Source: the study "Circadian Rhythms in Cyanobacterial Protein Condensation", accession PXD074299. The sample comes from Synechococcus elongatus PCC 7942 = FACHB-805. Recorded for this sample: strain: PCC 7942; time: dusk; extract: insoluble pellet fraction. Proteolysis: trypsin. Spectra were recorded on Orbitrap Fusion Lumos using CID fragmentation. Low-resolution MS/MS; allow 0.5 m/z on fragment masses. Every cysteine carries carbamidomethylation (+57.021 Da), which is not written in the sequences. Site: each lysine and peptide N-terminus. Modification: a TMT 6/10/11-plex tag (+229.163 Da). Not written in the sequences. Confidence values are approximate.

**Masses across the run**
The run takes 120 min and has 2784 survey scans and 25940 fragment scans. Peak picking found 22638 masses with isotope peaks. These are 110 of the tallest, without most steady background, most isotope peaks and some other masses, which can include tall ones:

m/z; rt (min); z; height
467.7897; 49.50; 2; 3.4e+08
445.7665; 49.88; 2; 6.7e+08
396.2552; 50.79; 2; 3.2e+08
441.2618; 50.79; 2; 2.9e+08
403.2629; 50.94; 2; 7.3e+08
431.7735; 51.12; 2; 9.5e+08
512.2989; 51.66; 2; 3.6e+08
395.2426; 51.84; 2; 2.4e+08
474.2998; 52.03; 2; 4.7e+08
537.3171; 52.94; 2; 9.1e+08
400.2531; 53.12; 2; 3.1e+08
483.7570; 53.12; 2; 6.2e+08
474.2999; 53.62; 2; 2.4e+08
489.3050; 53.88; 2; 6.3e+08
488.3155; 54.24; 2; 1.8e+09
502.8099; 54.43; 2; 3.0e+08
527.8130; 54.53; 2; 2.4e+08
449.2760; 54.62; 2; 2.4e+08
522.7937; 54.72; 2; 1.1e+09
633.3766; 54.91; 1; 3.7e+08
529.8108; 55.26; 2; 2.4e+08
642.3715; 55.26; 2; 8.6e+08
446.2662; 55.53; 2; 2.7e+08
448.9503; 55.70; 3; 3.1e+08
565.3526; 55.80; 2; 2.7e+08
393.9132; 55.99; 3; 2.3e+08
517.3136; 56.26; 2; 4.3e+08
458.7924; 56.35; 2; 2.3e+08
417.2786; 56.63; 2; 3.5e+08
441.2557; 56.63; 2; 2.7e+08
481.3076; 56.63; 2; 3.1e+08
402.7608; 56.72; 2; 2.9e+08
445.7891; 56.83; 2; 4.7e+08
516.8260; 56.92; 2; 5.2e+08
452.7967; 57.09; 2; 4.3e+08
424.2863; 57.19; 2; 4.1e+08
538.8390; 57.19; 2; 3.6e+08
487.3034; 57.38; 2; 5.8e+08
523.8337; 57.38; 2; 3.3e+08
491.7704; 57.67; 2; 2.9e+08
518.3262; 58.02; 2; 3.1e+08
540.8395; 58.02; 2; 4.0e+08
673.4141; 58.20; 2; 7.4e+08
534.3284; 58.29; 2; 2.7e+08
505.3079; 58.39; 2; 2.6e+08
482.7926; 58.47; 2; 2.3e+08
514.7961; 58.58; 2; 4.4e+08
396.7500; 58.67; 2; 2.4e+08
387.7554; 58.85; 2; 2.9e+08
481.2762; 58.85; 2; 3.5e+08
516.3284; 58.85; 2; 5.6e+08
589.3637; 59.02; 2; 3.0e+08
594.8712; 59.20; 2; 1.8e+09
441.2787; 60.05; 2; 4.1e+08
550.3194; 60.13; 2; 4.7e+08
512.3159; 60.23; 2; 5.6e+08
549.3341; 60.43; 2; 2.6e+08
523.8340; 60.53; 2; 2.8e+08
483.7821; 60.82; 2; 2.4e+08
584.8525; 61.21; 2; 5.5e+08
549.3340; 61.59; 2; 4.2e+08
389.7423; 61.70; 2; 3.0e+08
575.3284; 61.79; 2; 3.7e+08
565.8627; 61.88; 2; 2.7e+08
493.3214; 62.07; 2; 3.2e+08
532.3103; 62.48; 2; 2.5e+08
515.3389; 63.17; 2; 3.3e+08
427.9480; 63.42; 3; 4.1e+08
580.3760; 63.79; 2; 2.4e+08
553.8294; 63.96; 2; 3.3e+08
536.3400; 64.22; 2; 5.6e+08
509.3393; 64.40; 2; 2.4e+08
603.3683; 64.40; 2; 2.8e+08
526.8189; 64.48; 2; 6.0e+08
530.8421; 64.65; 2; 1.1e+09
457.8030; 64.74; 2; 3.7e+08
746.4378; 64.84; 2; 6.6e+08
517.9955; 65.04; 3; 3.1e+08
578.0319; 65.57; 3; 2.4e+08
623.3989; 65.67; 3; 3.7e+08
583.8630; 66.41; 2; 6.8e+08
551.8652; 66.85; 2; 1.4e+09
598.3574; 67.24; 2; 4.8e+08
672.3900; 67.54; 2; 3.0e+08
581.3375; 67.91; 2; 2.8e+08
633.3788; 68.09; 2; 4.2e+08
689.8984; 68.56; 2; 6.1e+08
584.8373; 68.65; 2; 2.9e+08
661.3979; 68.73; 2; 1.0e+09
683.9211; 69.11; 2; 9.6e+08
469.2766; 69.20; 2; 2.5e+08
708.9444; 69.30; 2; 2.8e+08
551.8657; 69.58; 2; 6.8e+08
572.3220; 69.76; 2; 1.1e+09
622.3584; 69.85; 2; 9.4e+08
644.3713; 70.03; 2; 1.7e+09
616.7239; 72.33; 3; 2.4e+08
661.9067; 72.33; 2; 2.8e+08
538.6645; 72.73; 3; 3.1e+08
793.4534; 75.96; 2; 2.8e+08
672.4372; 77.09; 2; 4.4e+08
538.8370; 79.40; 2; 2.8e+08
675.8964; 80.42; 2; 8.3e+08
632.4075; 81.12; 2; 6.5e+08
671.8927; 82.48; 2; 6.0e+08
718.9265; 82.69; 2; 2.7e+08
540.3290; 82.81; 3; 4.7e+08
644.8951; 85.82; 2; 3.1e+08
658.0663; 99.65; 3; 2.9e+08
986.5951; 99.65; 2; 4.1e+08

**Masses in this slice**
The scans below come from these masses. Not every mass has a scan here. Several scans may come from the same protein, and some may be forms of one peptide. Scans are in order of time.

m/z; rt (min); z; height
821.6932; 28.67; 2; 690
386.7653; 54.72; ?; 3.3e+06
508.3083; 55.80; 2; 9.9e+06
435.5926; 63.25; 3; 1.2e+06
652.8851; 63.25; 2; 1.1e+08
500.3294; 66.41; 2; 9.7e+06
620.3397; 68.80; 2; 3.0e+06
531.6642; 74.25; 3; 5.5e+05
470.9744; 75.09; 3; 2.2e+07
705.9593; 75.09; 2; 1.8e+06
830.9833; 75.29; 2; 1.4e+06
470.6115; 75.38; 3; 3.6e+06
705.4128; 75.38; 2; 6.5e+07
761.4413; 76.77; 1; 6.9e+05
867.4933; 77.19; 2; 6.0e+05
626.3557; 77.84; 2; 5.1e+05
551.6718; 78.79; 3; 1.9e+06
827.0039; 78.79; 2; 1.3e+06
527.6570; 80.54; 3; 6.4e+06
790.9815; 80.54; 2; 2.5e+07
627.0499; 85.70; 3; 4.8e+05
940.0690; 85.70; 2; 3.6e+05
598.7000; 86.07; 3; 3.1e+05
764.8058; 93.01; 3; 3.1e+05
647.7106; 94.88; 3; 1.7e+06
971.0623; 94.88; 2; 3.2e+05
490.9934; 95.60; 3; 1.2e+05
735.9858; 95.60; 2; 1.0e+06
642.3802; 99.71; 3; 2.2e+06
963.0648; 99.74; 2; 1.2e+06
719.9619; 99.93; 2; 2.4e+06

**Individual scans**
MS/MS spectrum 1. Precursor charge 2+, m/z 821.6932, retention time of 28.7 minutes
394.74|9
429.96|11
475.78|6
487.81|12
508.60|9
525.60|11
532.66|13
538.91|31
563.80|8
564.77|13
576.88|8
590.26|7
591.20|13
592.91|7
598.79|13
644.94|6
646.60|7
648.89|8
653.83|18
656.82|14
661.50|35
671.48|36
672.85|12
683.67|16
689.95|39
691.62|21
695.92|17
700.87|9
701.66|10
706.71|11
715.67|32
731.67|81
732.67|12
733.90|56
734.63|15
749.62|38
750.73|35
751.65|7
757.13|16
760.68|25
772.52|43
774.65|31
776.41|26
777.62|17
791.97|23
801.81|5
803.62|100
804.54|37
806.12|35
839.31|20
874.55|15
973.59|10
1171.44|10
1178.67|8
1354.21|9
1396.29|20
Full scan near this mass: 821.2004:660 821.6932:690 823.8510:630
Suggested sequence: unidentified

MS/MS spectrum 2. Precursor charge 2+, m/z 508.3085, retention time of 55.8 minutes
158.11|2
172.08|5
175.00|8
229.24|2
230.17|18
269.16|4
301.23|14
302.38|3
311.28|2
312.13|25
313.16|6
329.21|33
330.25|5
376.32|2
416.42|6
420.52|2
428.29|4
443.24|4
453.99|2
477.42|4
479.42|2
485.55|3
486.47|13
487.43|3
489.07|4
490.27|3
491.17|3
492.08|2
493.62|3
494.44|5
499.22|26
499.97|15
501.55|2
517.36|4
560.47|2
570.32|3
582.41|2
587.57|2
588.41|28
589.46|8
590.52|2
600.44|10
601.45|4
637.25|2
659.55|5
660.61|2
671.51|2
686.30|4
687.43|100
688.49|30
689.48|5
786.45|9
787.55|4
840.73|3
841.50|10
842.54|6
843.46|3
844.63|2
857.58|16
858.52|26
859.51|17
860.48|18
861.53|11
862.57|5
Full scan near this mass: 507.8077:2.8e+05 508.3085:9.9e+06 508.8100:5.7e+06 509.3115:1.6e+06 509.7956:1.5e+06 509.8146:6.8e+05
Suggested sequence: VSTAVPGR
Assignment confidence: 99%
From: Type IV pilus assembly protein PilM (Synpcc7942_2453, Q31KD6)
Ions assigned: 175.00 y1, 428.29 y4, 600.44 y6, 687.43 y7, 416.42 b2, 517.36 b3, 588.41 b4, 841.50 b7, 158.11 y1-NH3, 312.13 y3-NH3, 582.41 y6-H2O, 570.32 b4-H2O, 301.23 a1, 329.21 y3 or b1, 589.46 b4 iso1, 601.45 y6 iso1, 688.49 y7 iso1, 842.54 b7 iso1

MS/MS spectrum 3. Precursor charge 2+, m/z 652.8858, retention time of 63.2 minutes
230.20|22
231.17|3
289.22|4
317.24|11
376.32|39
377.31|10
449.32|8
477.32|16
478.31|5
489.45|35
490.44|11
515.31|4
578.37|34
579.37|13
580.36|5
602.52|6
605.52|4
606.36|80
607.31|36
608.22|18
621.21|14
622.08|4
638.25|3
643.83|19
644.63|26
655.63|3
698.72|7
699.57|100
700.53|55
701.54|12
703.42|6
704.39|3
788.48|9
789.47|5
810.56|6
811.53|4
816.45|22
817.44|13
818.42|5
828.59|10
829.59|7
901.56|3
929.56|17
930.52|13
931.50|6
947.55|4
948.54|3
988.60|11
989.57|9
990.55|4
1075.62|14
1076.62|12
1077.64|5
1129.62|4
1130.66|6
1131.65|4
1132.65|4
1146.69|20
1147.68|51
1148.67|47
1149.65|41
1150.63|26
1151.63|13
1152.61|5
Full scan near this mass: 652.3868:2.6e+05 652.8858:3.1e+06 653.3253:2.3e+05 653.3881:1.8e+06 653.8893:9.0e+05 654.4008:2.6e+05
Suggested sequence: SCEPILK
Assignment confidence: 99%
From: Large ribosomal subunit protein uL22 (rplV, Q31L12)
Ions assigned: 376.32 y1, 489.45 y2, 602.52 y3, 699.57 y4, 828.59 y5, 988.60 y6, 317.24 b1, 477.32 b2, 606.36 b3, 703.42 b4, 816.45 b5, 929.56 b6, 810.56 y5-H2O, 289.22 a1, 449.32 a2, 578.37 a3, 788.48 a5, 901.56 a6, 643.83 precursor-H2O²⁺, 377.31 y1 iso1, 478.31 b2 iso1, 490.44 y2 iso1, 607.31 b3 iso1, 700.53 y4 iso1, 704.39 b4 iso1, 817.44 b5 iso1, 829.59 y5 iso1

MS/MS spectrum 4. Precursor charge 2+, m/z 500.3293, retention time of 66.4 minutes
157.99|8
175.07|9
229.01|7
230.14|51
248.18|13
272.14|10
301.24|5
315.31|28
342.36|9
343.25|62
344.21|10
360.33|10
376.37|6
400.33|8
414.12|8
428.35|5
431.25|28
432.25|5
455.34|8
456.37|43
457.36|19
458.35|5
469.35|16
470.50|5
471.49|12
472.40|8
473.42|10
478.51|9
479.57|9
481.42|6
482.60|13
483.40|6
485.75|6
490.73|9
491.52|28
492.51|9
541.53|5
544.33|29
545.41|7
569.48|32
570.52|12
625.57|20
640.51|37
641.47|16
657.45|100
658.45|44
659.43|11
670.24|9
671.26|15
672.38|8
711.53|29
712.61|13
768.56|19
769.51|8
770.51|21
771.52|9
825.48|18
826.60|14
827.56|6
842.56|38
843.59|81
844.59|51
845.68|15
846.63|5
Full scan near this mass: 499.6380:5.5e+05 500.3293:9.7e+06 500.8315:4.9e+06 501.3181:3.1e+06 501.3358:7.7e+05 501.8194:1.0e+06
Suggested sequence: ILIAAGGR
Assignment confidence: 99%
From: Glutathione reductase (Synpcc7942_0842, Q31PZ6)
Ions assigned: 175.07 y1, 360.33 y4, 431.25 y5, 544.33 y6, 657.45 y7, 343.25 b1, 456.37 b2, 569.48 b3, 640.51 b4, 711.53 b5, 768.56 b6, 825.48 b7, 272.14 y3-NH3, 315.31 a1, 428.35 a2, 541.53 a3, 491.52 precursor-H2O²⁺, 432.25 y5 iso1, 545.41 y6 iso1, 570.52 b3 iso1, 641.47 b4 iso1, 658.45 y7 iso1, 712.61 b5 iso1, 769.51 b6 iso1

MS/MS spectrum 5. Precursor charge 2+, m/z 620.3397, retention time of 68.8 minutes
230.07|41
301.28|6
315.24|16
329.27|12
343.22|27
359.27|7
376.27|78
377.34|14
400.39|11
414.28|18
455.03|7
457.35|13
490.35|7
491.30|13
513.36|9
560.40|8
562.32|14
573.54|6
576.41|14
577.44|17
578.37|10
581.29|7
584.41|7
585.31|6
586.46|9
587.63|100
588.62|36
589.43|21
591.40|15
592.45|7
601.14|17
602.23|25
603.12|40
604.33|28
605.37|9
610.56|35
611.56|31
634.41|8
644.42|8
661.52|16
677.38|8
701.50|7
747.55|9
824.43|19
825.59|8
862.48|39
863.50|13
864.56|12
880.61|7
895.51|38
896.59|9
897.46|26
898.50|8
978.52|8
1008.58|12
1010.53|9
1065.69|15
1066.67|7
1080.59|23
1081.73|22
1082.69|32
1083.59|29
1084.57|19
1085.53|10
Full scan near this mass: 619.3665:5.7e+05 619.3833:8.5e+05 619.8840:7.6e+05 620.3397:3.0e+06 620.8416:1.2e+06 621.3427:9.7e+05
Suggested sequence: IGLMGYNSR
Assignment confidence: 99%
From: Alanine-glyoxylate aminotransferase (Synpcc7942_2160, Q31L79)
Ions assigned: 376.27 y3, 897.46 y8, 343.22 b1, 400.39 b2, 513.36 b3, 644.42 b4, 701.50 b5, 978.52 b7, 1065.69 b8, 359.27 y3-NH3, 880.61 y8-NH3, 315.24 a1, 377.34 y3 iso1, 898.50 y8 iso1, 1066.67 b8 iso1

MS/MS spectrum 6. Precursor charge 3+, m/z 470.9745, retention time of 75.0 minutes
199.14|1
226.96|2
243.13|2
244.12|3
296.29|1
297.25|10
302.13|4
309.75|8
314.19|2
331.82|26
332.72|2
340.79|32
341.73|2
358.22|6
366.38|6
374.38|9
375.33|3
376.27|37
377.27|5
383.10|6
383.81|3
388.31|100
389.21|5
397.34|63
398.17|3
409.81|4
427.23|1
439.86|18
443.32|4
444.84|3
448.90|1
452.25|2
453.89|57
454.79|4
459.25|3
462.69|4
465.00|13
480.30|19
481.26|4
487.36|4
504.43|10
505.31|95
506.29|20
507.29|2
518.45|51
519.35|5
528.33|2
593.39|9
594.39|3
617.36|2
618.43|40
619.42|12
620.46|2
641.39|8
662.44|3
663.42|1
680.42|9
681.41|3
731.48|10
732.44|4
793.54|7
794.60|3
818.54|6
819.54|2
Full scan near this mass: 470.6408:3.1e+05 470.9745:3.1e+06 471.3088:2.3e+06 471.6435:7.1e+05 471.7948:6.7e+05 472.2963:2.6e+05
Suggested sequence: LHISLLEK
Assignment confidence: 99%
From: Glutathione reductase (Synpcc7942_0842, Q31PZ6)
Ions assigned: 376.27 y1, 505.31 y2, 618.43 y3, 309.75 y3²⁺, 731.48 y4, 366.38 y4²⁺, 818.54 y5, 409.81 y5²⁺, 480.30 b2, 593.39 b3, 297.25 b3²⁺, 680.42 b4, 340.79 b4²⁺, 793.54 b5, 397.34 b5²⁺, 453.89 b6²⁺, 518.45 b7²⁺, 487.36 y2-H2O, 662.44 b4-H2O, 331.82 b4-H2O²⁺, 388.31 b5-H2O²⁺, 465.00 precursor-H2O³⁺, 377.27 y1 iso1, 481.26 b2 iso1, 506.29 y2 iso1, 594.39 b3 iso1, 619.42 y3 iso1, 663.42 b4-H2O iso1, 681.41 b4 iso1, 732.44 y4 iso1, 794.60 b5 iso1, 819.54 y5 iso1

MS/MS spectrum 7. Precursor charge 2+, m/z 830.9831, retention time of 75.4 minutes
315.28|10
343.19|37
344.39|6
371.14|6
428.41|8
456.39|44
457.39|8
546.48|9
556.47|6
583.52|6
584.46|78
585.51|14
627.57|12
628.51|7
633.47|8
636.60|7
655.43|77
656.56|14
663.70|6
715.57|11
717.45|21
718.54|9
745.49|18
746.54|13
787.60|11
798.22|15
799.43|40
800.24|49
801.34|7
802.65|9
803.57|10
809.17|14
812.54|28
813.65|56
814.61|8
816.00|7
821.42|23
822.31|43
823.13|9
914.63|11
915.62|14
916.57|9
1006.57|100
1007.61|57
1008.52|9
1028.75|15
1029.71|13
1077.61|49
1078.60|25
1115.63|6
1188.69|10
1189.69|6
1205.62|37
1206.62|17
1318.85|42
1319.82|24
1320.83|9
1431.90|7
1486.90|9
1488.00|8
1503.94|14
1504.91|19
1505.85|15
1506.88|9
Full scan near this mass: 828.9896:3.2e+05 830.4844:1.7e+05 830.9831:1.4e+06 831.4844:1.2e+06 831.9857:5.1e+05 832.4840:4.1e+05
Suggested sequence: LLQAPYLSGTAAAR
Assignment confidence: 99%
From: beta-N-acetylhexosaminidase (Synpcc7942_0354, Q31RD3)
Ions assigned: 546.48 y6, 633.47 y7, 1006.57 y10, 1077.61 y11, 1205.62 y12, 1318.85 y13, 343.19 b1, 456.39 b2, 584.46 b3, 655.43 b4, 915.62 b6, 1028.75 b7, 1115.63 b8, 1486.90 b13, 371.14 y4-NH3, 1188.69 y12-NH3, 315.28 a1, 428.41 a2, 556.47 a3, 627.57 a4, 822.31 precursor-H2O²⁺, 457.39 b2 iso1, 585.51 b3 iso1, 656.56 b4 iso1, 916.57 b6 iso1, 1007.61 y10 iso1, 1029.71 b7 iso1, 1078.60 y11 iso1, 1189.69 y12-NH3 iso1, 1206.62 y12 iso1, 1319.82 y13 iso1, 1488.00 b13 iso1

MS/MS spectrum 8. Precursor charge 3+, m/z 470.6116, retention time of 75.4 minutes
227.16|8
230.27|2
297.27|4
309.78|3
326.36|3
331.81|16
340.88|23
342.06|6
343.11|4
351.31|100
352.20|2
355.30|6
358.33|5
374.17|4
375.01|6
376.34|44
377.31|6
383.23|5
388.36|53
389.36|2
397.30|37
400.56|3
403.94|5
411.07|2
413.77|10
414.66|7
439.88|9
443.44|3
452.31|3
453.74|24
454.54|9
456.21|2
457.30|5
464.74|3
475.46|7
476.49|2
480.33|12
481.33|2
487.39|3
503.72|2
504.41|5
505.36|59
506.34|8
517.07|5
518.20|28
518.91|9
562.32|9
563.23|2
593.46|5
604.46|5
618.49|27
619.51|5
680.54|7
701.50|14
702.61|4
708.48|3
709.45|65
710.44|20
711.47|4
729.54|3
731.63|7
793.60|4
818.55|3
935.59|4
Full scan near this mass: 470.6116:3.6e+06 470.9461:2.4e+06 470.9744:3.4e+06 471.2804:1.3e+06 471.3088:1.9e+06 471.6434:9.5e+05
Suggested sequence: FQGFPEVK
Assignment confidence: 99%
From: Methylase involved in ubiquinone/menaquinone biosynthesis-like (Synpcc7942_0046, Q31S91)
Ions assigned: 376.34 y1, 475.46 y2, 604.46 y3, 701.50 y4, 351.31 y4²⁺, 453.74 y6²⁺, 505.36 b2, 562.32 b3, 709.45 b4, 355.30 b4²⁺, 935.59 b6, 518.20 b7²⁺, 358.33 y1-H2O, 487.39 b2-H2O, 476.49 y2 iso1, 506.34 b2 iso1, 563.23 b3 iso1, 702.61 y4 iso1, 710.44 b4 iso1

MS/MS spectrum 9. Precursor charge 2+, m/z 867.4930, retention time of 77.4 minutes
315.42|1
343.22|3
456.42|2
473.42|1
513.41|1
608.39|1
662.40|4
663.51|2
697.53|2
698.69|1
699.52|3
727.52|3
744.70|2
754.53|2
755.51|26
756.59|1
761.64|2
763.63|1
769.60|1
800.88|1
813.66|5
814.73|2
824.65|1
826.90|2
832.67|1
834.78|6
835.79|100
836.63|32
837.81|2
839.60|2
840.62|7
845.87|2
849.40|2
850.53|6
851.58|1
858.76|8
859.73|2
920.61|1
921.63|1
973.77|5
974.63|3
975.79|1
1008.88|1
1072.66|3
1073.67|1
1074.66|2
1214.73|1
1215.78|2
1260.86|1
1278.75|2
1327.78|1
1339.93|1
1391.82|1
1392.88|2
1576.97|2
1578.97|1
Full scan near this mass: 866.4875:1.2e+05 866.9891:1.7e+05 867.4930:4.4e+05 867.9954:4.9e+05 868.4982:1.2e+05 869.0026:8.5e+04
Suggested sequence: LLGM(+15.99)TPLTPAVGYR
Assignment confidence: 90%
From: BioF2-like acetyltransferase domain-containing protein (Synpcc7942_1187, Q31P02)
Ions assigned: 662.40 y6, 973.77 y9, 1074.66 y10, 343.22 b1, 456.42 b2, 761.64 b5, 1072.66 b8, 840.62 b6-H2O, 663.51 y6 iso1, 974.63 y9 iso1, 1073.67 b8 iso1

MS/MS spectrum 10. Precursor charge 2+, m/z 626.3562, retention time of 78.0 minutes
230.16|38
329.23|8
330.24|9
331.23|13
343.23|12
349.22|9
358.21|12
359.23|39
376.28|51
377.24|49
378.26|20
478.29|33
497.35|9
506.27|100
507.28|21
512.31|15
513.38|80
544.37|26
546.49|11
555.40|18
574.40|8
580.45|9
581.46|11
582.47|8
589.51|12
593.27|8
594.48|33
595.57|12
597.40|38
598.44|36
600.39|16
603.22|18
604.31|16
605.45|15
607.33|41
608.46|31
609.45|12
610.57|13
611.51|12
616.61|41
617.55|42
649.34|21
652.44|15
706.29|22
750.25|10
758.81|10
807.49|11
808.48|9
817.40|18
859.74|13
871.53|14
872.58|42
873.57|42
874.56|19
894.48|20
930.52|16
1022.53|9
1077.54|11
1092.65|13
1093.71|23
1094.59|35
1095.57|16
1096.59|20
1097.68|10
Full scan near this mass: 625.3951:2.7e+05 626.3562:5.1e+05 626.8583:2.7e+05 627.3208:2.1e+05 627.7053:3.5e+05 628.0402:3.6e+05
Suggested sequence: QSGFPALFR
Assignment confidence: 99%
From: Ribonuclease II (Synpcc7942_1546, Q31MZ3)
Ions assigned: 506.27 y4, 603.22 y5, 750.25 y6, 807.49 y7, 894.48 y8, 358.21 b1, 649.34 b4, 817.40 b6, 930.52 b7, 1077.54 b8, 330.24 a1, 617.55 precursor-H2O²⁺, 507.28 y4 iso1

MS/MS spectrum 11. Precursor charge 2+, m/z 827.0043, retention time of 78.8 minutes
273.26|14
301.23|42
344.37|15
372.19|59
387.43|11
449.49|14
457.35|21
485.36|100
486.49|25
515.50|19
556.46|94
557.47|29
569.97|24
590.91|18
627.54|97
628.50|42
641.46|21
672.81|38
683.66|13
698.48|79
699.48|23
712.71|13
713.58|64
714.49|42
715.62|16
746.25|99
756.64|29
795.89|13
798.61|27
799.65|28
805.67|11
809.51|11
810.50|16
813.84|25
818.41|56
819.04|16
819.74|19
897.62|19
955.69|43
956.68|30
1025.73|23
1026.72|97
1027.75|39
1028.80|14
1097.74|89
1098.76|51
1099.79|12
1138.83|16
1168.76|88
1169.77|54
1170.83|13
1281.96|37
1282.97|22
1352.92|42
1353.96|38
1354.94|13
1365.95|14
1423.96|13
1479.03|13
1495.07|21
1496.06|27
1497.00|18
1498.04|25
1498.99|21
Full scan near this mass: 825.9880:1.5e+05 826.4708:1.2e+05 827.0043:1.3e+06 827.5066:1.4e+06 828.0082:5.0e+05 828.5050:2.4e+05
Suggested sequence: AALAAAQAQLQVLR
Assignment confidence: 99%
From: Secretion protein HlyD (Synpcc7942_0553, Q31QT4)
Ions assigned: 387.43 y3, 515.50 y4, 756.64 y6, 955.69 y8, 1026.72 y9, 1097.74 y10, 1168.76 y11, 1281.96 y12, 641.46 y12²⁺, 1352.92 y13, 301.23 b1, 372.19 b2, 485.36 b3, 556.46 b4, 627.54 b5, 698.48 b6, 897.62 b8, 1025.73 b9, 1138.83 b10, 1365.95 b12, 1479.03 b13, 273.26 a1, 344.37 a2, 457.35 a3, 798.61 a7, 809.51 b7-NH3 or y7-H2O, 818.41 precursor-H2O²⁺, 486.49 b3 iso1, 557.47 b4 iso1, 699.48 b6 iso1, 956.68 y8 iso1, 1027.75 y9 iso1, 1098.76 y10 iso1, 1169.77 y11 iso1, 1282.97 y12 iso1, 1353.96 y13 iso1

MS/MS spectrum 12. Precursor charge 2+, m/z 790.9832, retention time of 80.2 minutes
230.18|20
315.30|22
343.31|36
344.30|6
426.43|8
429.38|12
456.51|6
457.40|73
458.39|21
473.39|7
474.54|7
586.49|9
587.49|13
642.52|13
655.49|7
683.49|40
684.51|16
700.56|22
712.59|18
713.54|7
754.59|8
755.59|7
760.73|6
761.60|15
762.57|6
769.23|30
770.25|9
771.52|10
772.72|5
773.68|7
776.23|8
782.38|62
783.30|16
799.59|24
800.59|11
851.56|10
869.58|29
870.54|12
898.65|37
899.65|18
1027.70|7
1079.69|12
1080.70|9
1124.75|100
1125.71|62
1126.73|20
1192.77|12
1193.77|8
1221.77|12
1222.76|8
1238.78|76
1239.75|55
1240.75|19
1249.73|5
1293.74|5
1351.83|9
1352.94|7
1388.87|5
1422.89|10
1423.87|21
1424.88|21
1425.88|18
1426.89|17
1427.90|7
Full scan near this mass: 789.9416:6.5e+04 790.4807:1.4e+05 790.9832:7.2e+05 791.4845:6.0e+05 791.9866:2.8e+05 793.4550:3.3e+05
Suggested sequence: INPEVSPLLTIR
Assignment confidence: 99%
From: Uncharacterized protein SEN0022 (SEN0022, Q8GJL8)
Ions assigned: 712.59 y6, 799.59 y7, 898.65 y8, 1027.70 y9, 1124.75 y10, 1238.78 y11, 343.31 b1, 457.40 b2, 683.49 b4, 869.58 b6, 1079.69 b8, 1192.77 b9, 1293.74 b10, 1221.77 y11-NH3, 851.56 b6-H2O, 1388.87 b11-H2O, 315.30 a1, 429.38 a2, 655.49 a4, 754.59 a5, 782.38 precursor-H2O²⁺, 458.39 b2 iso1, 684.51 b4 iso1, 713.54 y6 iso1, 800.59 y7 iso1, 870.54 b6 iso1, 899.65 y8 iso1, 1080.70 b8 iso1, 1125.71 y10 iso1, 1193.77 b9 iso1, 1222.76 y11-NH3 iso1, 1239.75 y11 iso1

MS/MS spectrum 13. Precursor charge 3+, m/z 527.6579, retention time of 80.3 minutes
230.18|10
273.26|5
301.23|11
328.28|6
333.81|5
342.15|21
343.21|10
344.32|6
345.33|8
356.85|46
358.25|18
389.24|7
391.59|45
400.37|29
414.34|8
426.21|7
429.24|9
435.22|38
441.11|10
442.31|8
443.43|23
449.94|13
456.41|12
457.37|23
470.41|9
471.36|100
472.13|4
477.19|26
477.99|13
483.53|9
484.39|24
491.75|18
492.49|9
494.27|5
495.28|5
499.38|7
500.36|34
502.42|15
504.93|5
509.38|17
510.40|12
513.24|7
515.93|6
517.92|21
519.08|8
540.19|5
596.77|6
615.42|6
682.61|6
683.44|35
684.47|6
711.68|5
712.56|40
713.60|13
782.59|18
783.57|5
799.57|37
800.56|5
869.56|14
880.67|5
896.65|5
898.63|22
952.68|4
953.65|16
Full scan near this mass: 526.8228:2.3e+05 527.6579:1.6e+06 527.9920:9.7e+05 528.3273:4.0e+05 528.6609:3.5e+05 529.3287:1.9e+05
Same neutral mass as scan 12, in a different charge state and at about the same time. Shared peaks include that scan's b2, b4, b6, y6, y7 and y8.
Suggested sequence: INPEVSPLLTIR
Assignment confidence: 99%
From: Uncharacterized protein SEN0022 (SEN0022, Q8GJL8)
Ions assigned: 389.24 y3, 502.42 y4, 615.42 y5, 712.56 y6, 356.85 y6²⁺, 799.57 y7, 400.37 y7²⁺, 898.63 y8, 449.94 y8²⁺, 457.37 b2, 683.44 b4, 869.56 b6, 435.22 b6²⁺, 880.67 y8-H2O, 782.59 b5 or y7-NH3, 684.47 b4 iso1, 713.60 y6 iso1, 800.56 y7 iso1

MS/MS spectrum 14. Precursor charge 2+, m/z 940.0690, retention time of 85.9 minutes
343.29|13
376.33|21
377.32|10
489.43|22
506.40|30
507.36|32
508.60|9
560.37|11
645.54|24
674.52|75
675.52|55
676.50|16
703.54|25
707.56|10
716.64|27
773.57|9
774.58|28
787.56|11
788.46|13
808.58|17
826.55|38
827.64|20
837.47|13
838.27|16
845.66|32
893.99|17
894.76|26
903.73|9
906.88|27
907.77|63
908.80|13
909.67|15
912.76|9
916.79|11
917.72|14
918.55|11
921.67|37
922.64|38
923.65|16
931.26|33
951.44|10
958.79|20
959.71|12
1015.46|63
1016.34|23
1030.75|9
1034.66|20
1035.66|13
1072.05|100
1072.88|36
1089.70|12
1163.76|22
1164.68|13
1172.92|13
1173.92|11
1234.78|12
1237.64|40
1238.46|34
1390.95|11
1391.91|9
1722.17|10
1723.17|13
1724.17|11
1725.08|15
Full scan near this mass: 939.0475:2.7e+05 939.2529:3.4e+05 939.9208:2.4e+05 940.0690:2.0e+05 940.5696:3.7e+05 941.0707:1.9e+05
Suggested sequence: TQTFTLIEAGVLK
Assignment confidence: 99%
From: Modulator of DNA gyrase (Synpcc7942_1589, Q31MV0)
Ions assigned: 376.33 y1, 489.43 y2, 645.54 y4, 716.64 y5, 845.66 y6, 958.79 y7, 1172.92 y9, 560.37 b3, 707.56 b4, 808.58 b5, 921.67 b6, 1034.66 b7, 1163.76 b8, 1234.78 b9, 1390.95 b11, 931.26 precursor-H2O²⁺, 959.71 y7 iso1, 1035.66 b7 iso1, 1164.68 b8 iso1, 1173.92 y9 iso1, 1391.91 b11 iso1

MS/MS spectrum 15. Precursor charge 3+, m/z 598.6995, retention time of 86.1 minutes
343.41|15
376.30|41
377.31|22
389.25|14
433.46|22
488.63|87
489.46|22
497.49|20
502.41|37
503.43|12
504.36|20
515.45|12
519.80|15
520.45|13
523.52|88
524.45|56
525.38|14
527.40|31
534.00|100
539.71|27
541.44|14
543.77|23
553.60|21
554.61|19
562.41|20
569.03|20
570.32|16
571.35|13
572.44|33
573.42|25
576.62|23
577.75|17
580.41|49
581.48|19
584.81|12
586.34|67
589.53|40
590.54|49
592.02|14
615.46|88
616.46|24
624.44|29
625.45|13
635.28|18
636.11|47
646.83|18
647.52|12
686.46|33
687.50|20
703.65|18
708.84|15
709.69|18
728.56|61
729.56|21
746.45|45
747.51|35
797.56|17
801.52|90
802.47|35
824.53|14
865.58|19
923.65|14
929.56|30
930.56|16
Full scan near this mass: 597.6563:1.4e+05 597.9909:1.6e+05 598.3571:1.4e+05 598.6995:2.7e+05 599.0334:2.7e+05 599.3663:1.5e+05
Suggested sequence: FPVIDQHLLLITR
Assignment confidence: 99%
From: 5',5'''-P-1,P-4-tetraphosphate phosphorylase II-like (Synpcc7942_1600, Q31MT9)
Ions assigned: 389.25 y3, 502.41 y4, 615.46 y5, 728.56 y6, 865.58 y7, 433.46 y7²⁺, 497.49 y8²⁺, 709.69 y12²⁺, 686.46 b4, 801.52 b5, 929.56 b6, 534.00 b7²⁺, 590.54 b8²⁺, 646.83 b9²⁺, 703.65 b10²⁺, 503.43 y4 iso1, 616.46 y5 iso1, 729.56 y6 iso1, 802.47 b5 iso1, 930.56 b6 iso1

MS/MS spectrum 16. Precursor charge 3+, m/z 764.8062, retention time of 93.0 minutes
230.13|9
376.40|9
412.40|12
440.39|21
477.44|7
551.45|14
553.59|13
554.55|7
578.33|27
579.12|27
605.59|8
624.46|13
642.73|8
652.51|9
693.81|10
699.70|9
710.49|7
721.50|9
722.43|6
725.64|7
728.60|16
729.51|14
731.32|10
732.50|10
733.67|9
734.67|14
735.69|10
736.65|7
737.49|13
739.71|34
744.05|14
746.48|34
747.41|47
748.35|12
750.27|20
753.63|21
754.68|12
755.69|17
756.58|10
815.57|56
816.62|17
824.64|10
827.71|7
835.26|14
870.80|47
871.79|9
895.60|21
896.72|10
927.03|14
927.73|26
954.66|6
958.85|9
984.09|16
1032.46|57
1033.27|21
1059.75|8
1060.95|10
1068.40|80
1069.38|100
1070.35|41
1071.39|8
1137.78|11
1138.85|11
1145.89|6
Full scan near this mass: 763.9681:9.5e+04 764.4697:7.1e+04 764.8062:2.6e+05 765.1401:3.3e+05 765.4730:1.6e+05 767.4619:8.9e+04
Suggested sequence: PLLAEAAIEALRPIQTK
Assignment confidence: 99%
From: Tryptophan--tRNA ligase (trpS, Q31NN1)
Ions assigned: 376.40 y1, 477.44 y2, 815.57 y5, 578.33 y8²⁺, 699.70 y10²⁺, 835.26 y13²⁺, 870.80 y14²⁺, 927.03 y15²⁺, 984.09 y16²⁺, 440.39 b2, 553.59 b3, 624.46 b4, 753.63 b5, 824.64 b6, 895.60 b7, 1137.78 b9, 739.71 b12²⁺, 954.66 y6-NH3, 652.51 b11-H2O²⁺, 412.40 a2, 754.68 b5 iso1, 816.62 y5 iso1, 896.72 b7 iso1

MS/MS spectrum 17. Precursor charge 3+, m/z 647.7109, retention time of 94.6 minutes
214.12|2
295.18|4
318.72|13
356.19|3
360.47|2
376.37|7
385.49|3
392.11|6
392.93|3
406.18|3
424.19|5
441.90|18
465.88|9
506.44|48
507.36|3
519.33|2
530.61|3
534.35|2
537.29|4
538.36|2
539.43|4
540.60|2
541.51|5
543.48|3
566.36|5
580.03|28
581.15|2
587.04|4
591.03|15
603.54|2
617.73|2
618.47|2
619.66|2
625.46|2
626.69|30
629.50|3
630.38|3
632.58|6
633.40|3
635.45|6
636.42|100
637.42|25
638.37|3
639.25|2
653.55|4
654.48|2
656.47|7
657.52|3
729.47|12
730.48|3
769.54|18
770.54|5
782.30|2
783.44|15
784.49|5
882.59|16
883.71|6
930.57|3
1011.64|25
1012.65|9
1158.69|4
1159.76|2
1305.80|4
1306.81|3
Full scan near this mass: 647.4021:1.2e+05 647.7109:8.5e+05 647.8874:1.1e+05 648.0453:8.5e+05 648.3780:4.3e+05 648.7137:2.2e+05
Suggested sequence: EALILLEFM(+15.99)PYK
Assignment confidence: 99%
From: Large ribosomal subunit protein uL22 (rplV, Q31L12)
Ions assigned: 376.37 y1, 539.43 y2, 636.42 y3, 318.72 y3²⁺, 783.44 y4, 930.57 y5, 465.88 y5²⁺, 587.04 y7²⁺, 543.48 b3, 656.47 b4, 769.54 b5, 882.59 b6, 441.90 b6²⁺, 1011.64 b7, 506.44 b7²⁺, 1158.69 b8, 580.03 b8²⁺, 1305.80 b9, 653.55 b9²⁺, 618.47 y3-H2O, 540.60 y2 iso1, 637.42 y3 iso1, 657.52 b4 iso1, 770.54 b5 iso1, 784.49 y4 iso1, 883.71 b6 iso1, 1012.65 b7 iso1, 1159.76 b8 iso1, 1306.81 b9 iso1

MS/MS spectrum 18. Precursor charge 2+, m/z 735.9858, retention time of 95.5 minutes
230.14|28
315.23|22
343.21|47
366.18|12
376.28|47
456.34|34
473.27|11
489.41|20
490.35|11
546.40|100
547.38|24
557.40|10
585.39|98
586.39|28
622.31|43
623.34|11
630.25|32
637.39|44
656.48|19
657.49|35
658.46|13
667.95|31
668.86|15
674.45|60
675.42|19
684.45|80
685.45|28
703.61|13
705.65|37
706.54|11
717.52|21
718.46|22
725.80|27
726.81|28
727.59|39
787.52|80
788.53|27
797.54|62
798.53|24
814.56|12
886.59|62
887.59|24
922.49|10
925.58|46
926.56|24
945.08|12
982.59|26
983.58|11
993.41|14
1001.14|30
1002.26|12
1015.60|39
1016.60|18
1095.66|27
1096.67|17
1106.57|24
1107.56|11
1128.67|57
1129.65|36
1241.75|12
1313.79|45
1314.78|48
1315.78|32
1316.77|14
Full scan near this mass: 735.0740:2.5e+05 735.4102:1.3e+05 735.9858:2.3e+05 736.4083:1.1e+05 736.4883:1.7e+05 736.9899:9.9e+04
Suggested sequence: ILEVLQGLK
Assignment confidence: 99%
From: Ferric uptake regulator, FUR family (Synpcc7942_0817, Q31Q20)
Ions assigned: 376.28 y1, 489.41 y2, 546.40 y3, 674.45 y4, 787.52 y5, 886.59 y6, 1015.60 y7, 1128.67 y8, 343.21 b1, 456.34 b2, 585.39 b3, 684.45 b4, 797.54 b5, 925.58 b6, 982.59 b7, 1095.66 b8, 315.23 a1, 557.40 a3, 726.81 precursor-H2O²⁺, 547.38 y3 iso1, 586.39 b3 iso1, 675.42 y4 iso1, 685.45 b4 iso1, 788.53 y5 iso1, 798.53 b5 iso1, 887.59 y6 iso1, 926.56 b6 iso1, 983.58 b7 iso1, 1016.60 y7 iso1, 1096.67 b8 iso1, 1129.65 y8 iso1

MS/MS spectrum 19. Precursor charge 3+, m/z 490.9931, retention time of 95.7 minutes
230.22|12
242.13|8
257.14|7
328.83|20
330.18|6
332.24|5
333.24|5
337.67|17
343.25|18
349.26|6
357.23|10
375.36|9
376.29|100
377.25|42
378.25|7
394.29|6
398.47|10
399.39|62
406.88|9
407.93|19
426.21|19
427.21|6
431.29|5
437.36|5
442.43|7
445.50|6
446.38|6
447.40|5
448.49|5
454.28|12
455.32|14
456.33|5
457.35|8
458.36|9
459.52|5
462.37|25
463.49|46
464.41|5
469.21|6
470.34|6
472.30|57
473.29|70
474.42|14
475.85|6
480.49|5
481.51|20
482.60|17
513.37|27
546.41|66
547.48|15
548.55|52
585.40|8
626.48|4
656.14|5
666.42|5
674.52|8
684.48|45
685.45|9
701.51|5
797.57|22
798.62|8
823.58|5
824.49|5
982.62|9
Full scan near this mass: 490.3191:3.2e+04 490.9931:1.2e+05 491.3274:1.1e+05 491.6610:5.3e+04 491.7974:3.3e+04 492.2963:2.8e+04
The same neutral mass as scan 18, in a different charge state and at about the same time. Recurring here: that scan's b1, b3, b4, b5, b7, y1, y3 and y4.
Suggested sequence: ILEVLQGLK
Assignment confidence: 99%
From: Ferric uptake regulator, FUR family (Synpcc7942_0817, Q31Q20)
Ions assigned: 376.29 y1, 546.41 y3, 674.52 y4, 337.67 y4²⁺, 394.29 y5²⁺, 343.25 b1, 585.40 b3, 684.48 b4, 797.57 b5, 399.39 b5²⁺, 463.49 b6²⁺, 982.62 b7, 548.55 b8²⁺, 666.42 b4-H2O, 454.28 b6-H2O²⁺, 547.48 y3 iso1, 685.45 b4 iso1, 798.62 b5 iso1

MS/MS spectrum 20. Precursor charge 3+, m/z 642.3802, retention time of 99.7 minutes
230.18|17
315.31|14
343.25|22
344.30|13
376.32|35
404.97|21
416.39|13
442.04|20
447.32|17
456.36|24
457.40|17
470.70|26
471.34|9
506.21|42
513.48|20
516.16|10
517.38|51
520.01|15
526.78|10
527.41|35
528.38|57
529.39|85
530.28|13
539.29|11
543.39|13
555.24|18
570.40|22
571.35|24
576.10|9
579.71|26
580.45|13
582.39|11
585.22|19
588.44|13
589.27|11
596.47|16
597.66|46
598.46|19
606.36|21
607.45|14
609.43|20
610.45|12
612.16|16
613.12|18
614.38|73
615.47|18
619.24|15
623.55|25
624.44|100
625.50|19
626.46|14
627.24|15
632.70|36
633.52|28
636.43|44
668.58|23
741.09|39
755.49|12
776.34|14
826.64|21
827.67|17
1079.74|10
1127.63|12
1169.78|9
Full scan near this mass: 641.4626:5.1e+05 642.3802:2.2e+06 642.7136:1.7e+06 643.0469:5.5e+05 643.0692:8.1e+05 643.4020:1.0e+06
Relative to scan 17, this peptide measures about 15.99 Da lighter. Shared peaks include scan 17's b3, b6²⁺, b7²⁺, b8²⁺, y1, y2 and y3.
Suggested sequence: EALILLEFMPYK
Assignment confidence: 90%
From: Large ribosomal subunit protein uL22 (rplV, Q31L12)
Ions assigned: 376.32 y1, 539.29 y2, 636.43 y3, 543.39 b3, 442.04 b6²⁺, 506.21 b7²⁺, 579.71 b8²⁺

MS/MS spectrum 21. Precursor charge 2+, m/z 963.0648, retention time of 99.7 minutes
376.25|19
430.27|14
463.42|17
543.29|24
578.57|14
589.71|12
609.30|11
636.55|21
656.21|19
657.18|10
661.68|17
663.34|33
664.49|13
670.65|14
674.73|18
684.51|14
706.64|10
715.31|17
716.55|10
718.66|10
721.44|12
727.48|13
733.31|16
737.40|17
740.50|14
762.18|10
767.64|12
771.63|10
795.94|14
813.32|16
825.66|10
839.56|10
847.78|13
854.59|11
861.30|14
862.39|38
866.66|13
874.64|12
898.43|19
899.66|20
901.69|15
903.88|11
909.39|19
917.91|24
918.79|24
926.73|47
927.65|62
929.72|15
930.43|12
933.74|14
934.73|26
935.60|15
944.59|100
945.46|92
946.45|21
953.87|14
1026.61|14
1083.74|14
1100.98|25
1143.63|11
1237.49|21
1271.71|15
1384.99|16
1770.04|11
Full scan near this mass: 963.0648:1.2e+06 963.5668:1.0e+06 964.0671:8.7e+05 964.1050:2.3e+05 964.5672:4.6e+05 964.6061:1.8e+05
Same neutral mass as scan 20, at another charge and at about the same time. Recurring here: that scan's b3, y1 and y3.
Suggested sequence: EALILLEFMPYK
Assignment confidence: 90%
From: Large ribosomal subunit protein uL22 (rplV, Q31L12)
Ions assigned: 376.25 y1, 636.55 y3, 767.64 y4, 430.27 b2, 543.29 b3, 656.21 b4, 1271.71 b9-H2O, 953.87 precursor-H2O²⁺, 657.18 b4 iso1

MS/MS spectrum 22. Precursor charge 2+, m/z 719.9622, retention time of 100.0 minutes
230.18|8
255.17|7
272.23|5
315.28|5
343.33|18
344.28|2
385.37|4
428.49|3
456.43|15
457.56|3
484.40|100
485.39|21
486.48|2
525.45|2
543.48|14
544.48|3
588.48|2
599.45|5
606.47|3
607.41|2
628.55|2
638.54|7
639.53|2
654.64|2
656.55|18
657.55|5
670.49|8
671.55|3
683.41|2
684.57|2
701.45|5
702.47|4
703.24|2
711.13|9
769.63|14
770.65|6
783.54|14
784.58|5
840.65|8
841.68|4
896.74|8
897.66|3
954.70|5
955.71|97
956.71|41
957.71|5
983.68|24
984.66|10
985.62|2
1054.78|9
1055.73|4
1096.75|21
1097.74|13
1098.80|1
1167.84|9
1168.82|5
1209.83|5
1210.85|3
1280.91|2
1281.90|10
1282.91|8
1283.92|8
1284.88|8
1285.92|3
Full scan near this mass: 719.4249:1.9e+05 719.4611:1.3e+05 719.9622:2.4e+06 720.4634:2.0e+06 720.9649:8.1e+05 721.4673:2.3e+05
Suggested sequence: LLSILADVLPR
Assignment confidence: 99%
From: Alanine-glyoxylate aminotransferase (Synpcc7942_2160, Q31L79)
Ions assigned: 272.23 y2, 385.37 y3, 484.40 y4, 599.45 y5, 670.49 y6, 783.54 y7, 896.74 y8, 983.68 y9, 1096.75 y10, 343.33 b1, 456.43 b2, 543.48 b3, 656.55 b4, 769.63 b5, 840.65 b6, 955.71 b7, 1054.78 b8, 1167.84 b9, 255.17 y2-NH3, 525.45 b3-H2O, 638.54 b4-H2O, 315.28 a1, 428.49 a2, 628.55 a4, 711.13 precursor-H2O²⁺, 457.56 b2 iso1, 485.39 y4 iso1, 544.48 b3 iso1, 657.55 b4 iso1, 671.55 y6 iso1, 770.65 b5 iso1, 784.58 y7 iso1, 841.68 b6 iso1, 897.66 y8 iso1, 956.71 b7 iso1, 984.66 y9 iso1, 1055.73 b8 iso1, 1097.74 y10 iso1, 1168.82 b9 iso1

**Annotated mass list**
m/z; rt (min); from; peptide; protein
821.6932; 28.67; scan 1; unknown; -
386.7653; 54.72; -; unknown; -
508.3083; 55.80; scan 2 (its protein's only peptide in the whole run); VSTAVPGR; Type IV pilus assembly protein PilM (Q31KD6) (rests on one peptide)
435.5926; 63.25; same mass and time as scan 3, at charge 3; SCEPILK; rplV
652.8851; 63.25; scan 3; SCEPILK; rplV
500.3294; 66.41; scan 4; ILIAAGGR; Glutathione reductase (Q31PZ6)
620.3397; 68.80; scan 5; IGLMGYNSR; Alanine-glyoxylate aminotransferase (Q31L79)
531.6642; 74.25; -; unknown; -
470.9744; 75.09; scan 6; LHISLLEK; Glutathione reductase (Q31PZ6)
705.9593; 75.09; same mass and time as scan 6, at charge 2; LHISLLEK; Glutathione reductase (Q31PZ6)
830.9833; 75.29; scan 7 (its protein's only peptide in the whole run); LLQAPYLSGTAAAR; beta-N-acetylhexosaminidase (Q31RD3) (rests on one peptide)
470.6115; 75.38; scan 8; FQGFPEVK; Methylase involved in ubiquinone/menaquinone biosynthesis-like (Q31S91)
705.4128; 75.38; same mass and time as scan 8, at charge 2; FQGFPEVK; Methylase involved in ubiquinone/menaquinone biosynthesis-like (Q31S91)
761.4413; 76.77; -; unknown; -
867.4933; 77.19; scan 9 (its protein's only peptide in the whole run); LLGM(+15.99)TPLTPAVGYR; BioF2-like acetyltransferase domain-containing protein (Q31P02) (rests on one peptide)
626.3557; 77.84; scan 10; QSGFPALFR; Ribonuclease II (Q31MZ3)
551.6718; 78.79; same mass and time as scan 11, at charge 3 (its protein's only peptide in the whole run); AALAAAQAQLQVLR; Secretion protein HlyD (Q31QT4) (rests on one peptide)
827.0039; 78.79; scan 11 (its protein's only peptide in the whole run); AALAAAQAQLQVLR; Secretion protein HlyD (Q31QT4) (rests on one peptide)
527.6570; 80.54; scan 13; INPEVSPLLTIR; Uncharacterized protein SEN0022 (Q8GJL8)
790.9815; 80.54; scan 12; INPEVSPLLTIR; Uncharacterized protein SEN0022 (Q8GJL8)
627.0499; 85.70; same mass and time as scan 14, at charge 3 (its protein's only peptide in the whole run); TQTFTLIEAGVLK; Modulator of DNA gyrase (Q31MV0) (rests on one peptide)
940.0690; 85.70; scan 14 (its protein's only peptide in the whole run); TQTFTLIEAGVLK; Modulator of DNA gyrase (Q31MV0) (rests on one peptide)
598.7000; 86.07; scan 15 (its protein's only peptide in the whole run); FPVIDQHLLLITR; 5',5'''-P-1,P-4-tetraphosphate phosphorylase II-like (Q31MT9) (rests on one peptide)
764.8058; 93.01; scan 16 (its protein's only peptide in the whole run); PLLAEAAIEALRPIQTK; trpS (rests on one peptide)
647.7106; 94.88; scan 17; EALILLEFM(+15.99)PYK; rplV
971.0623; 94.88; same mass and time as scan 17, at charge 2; EALILLEFM(+15.99)PYK; rplV
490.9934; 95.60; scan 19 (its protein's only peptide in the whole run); ILEVLQGLK; Ferric uptake regulator, FUR family (Q31Q20) (rests on one peptide)
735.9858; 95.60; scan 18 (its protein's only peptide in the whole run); ILEVLQGLK; Ferric uptake regulator, FUR family (Q31Q20) (rests on one peptide)
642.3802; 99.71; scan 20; EALILLEFMPYK; rplV
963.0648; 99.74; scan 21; EALILLEFMPYK; rplV
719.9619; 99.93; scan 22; LLSILADVLPR; Alanine-glyoxylate aminotransferase (Q31L79)

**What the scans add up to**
- Scans 3, 17, 20 and 21: 2 peptides of Large ribosomal subunit protein uL22 (rplV, Q31L12). These scans cover residues 37-55 of its 117 residues.
- Scans 4 and 6: 2 peptides of Glutathione reductase (Synpcc7942_0842, Q31PZ6). These scans cover residues 97-104 and 134-141 of its 446 residues.
- Scans 5 and 22: 2 peptides of Alanine-glyoxylate aminotransferase (Synpcc7942_2160, Q31L79). These scans cover residues 358-366 and 373-383 of its 384 residues.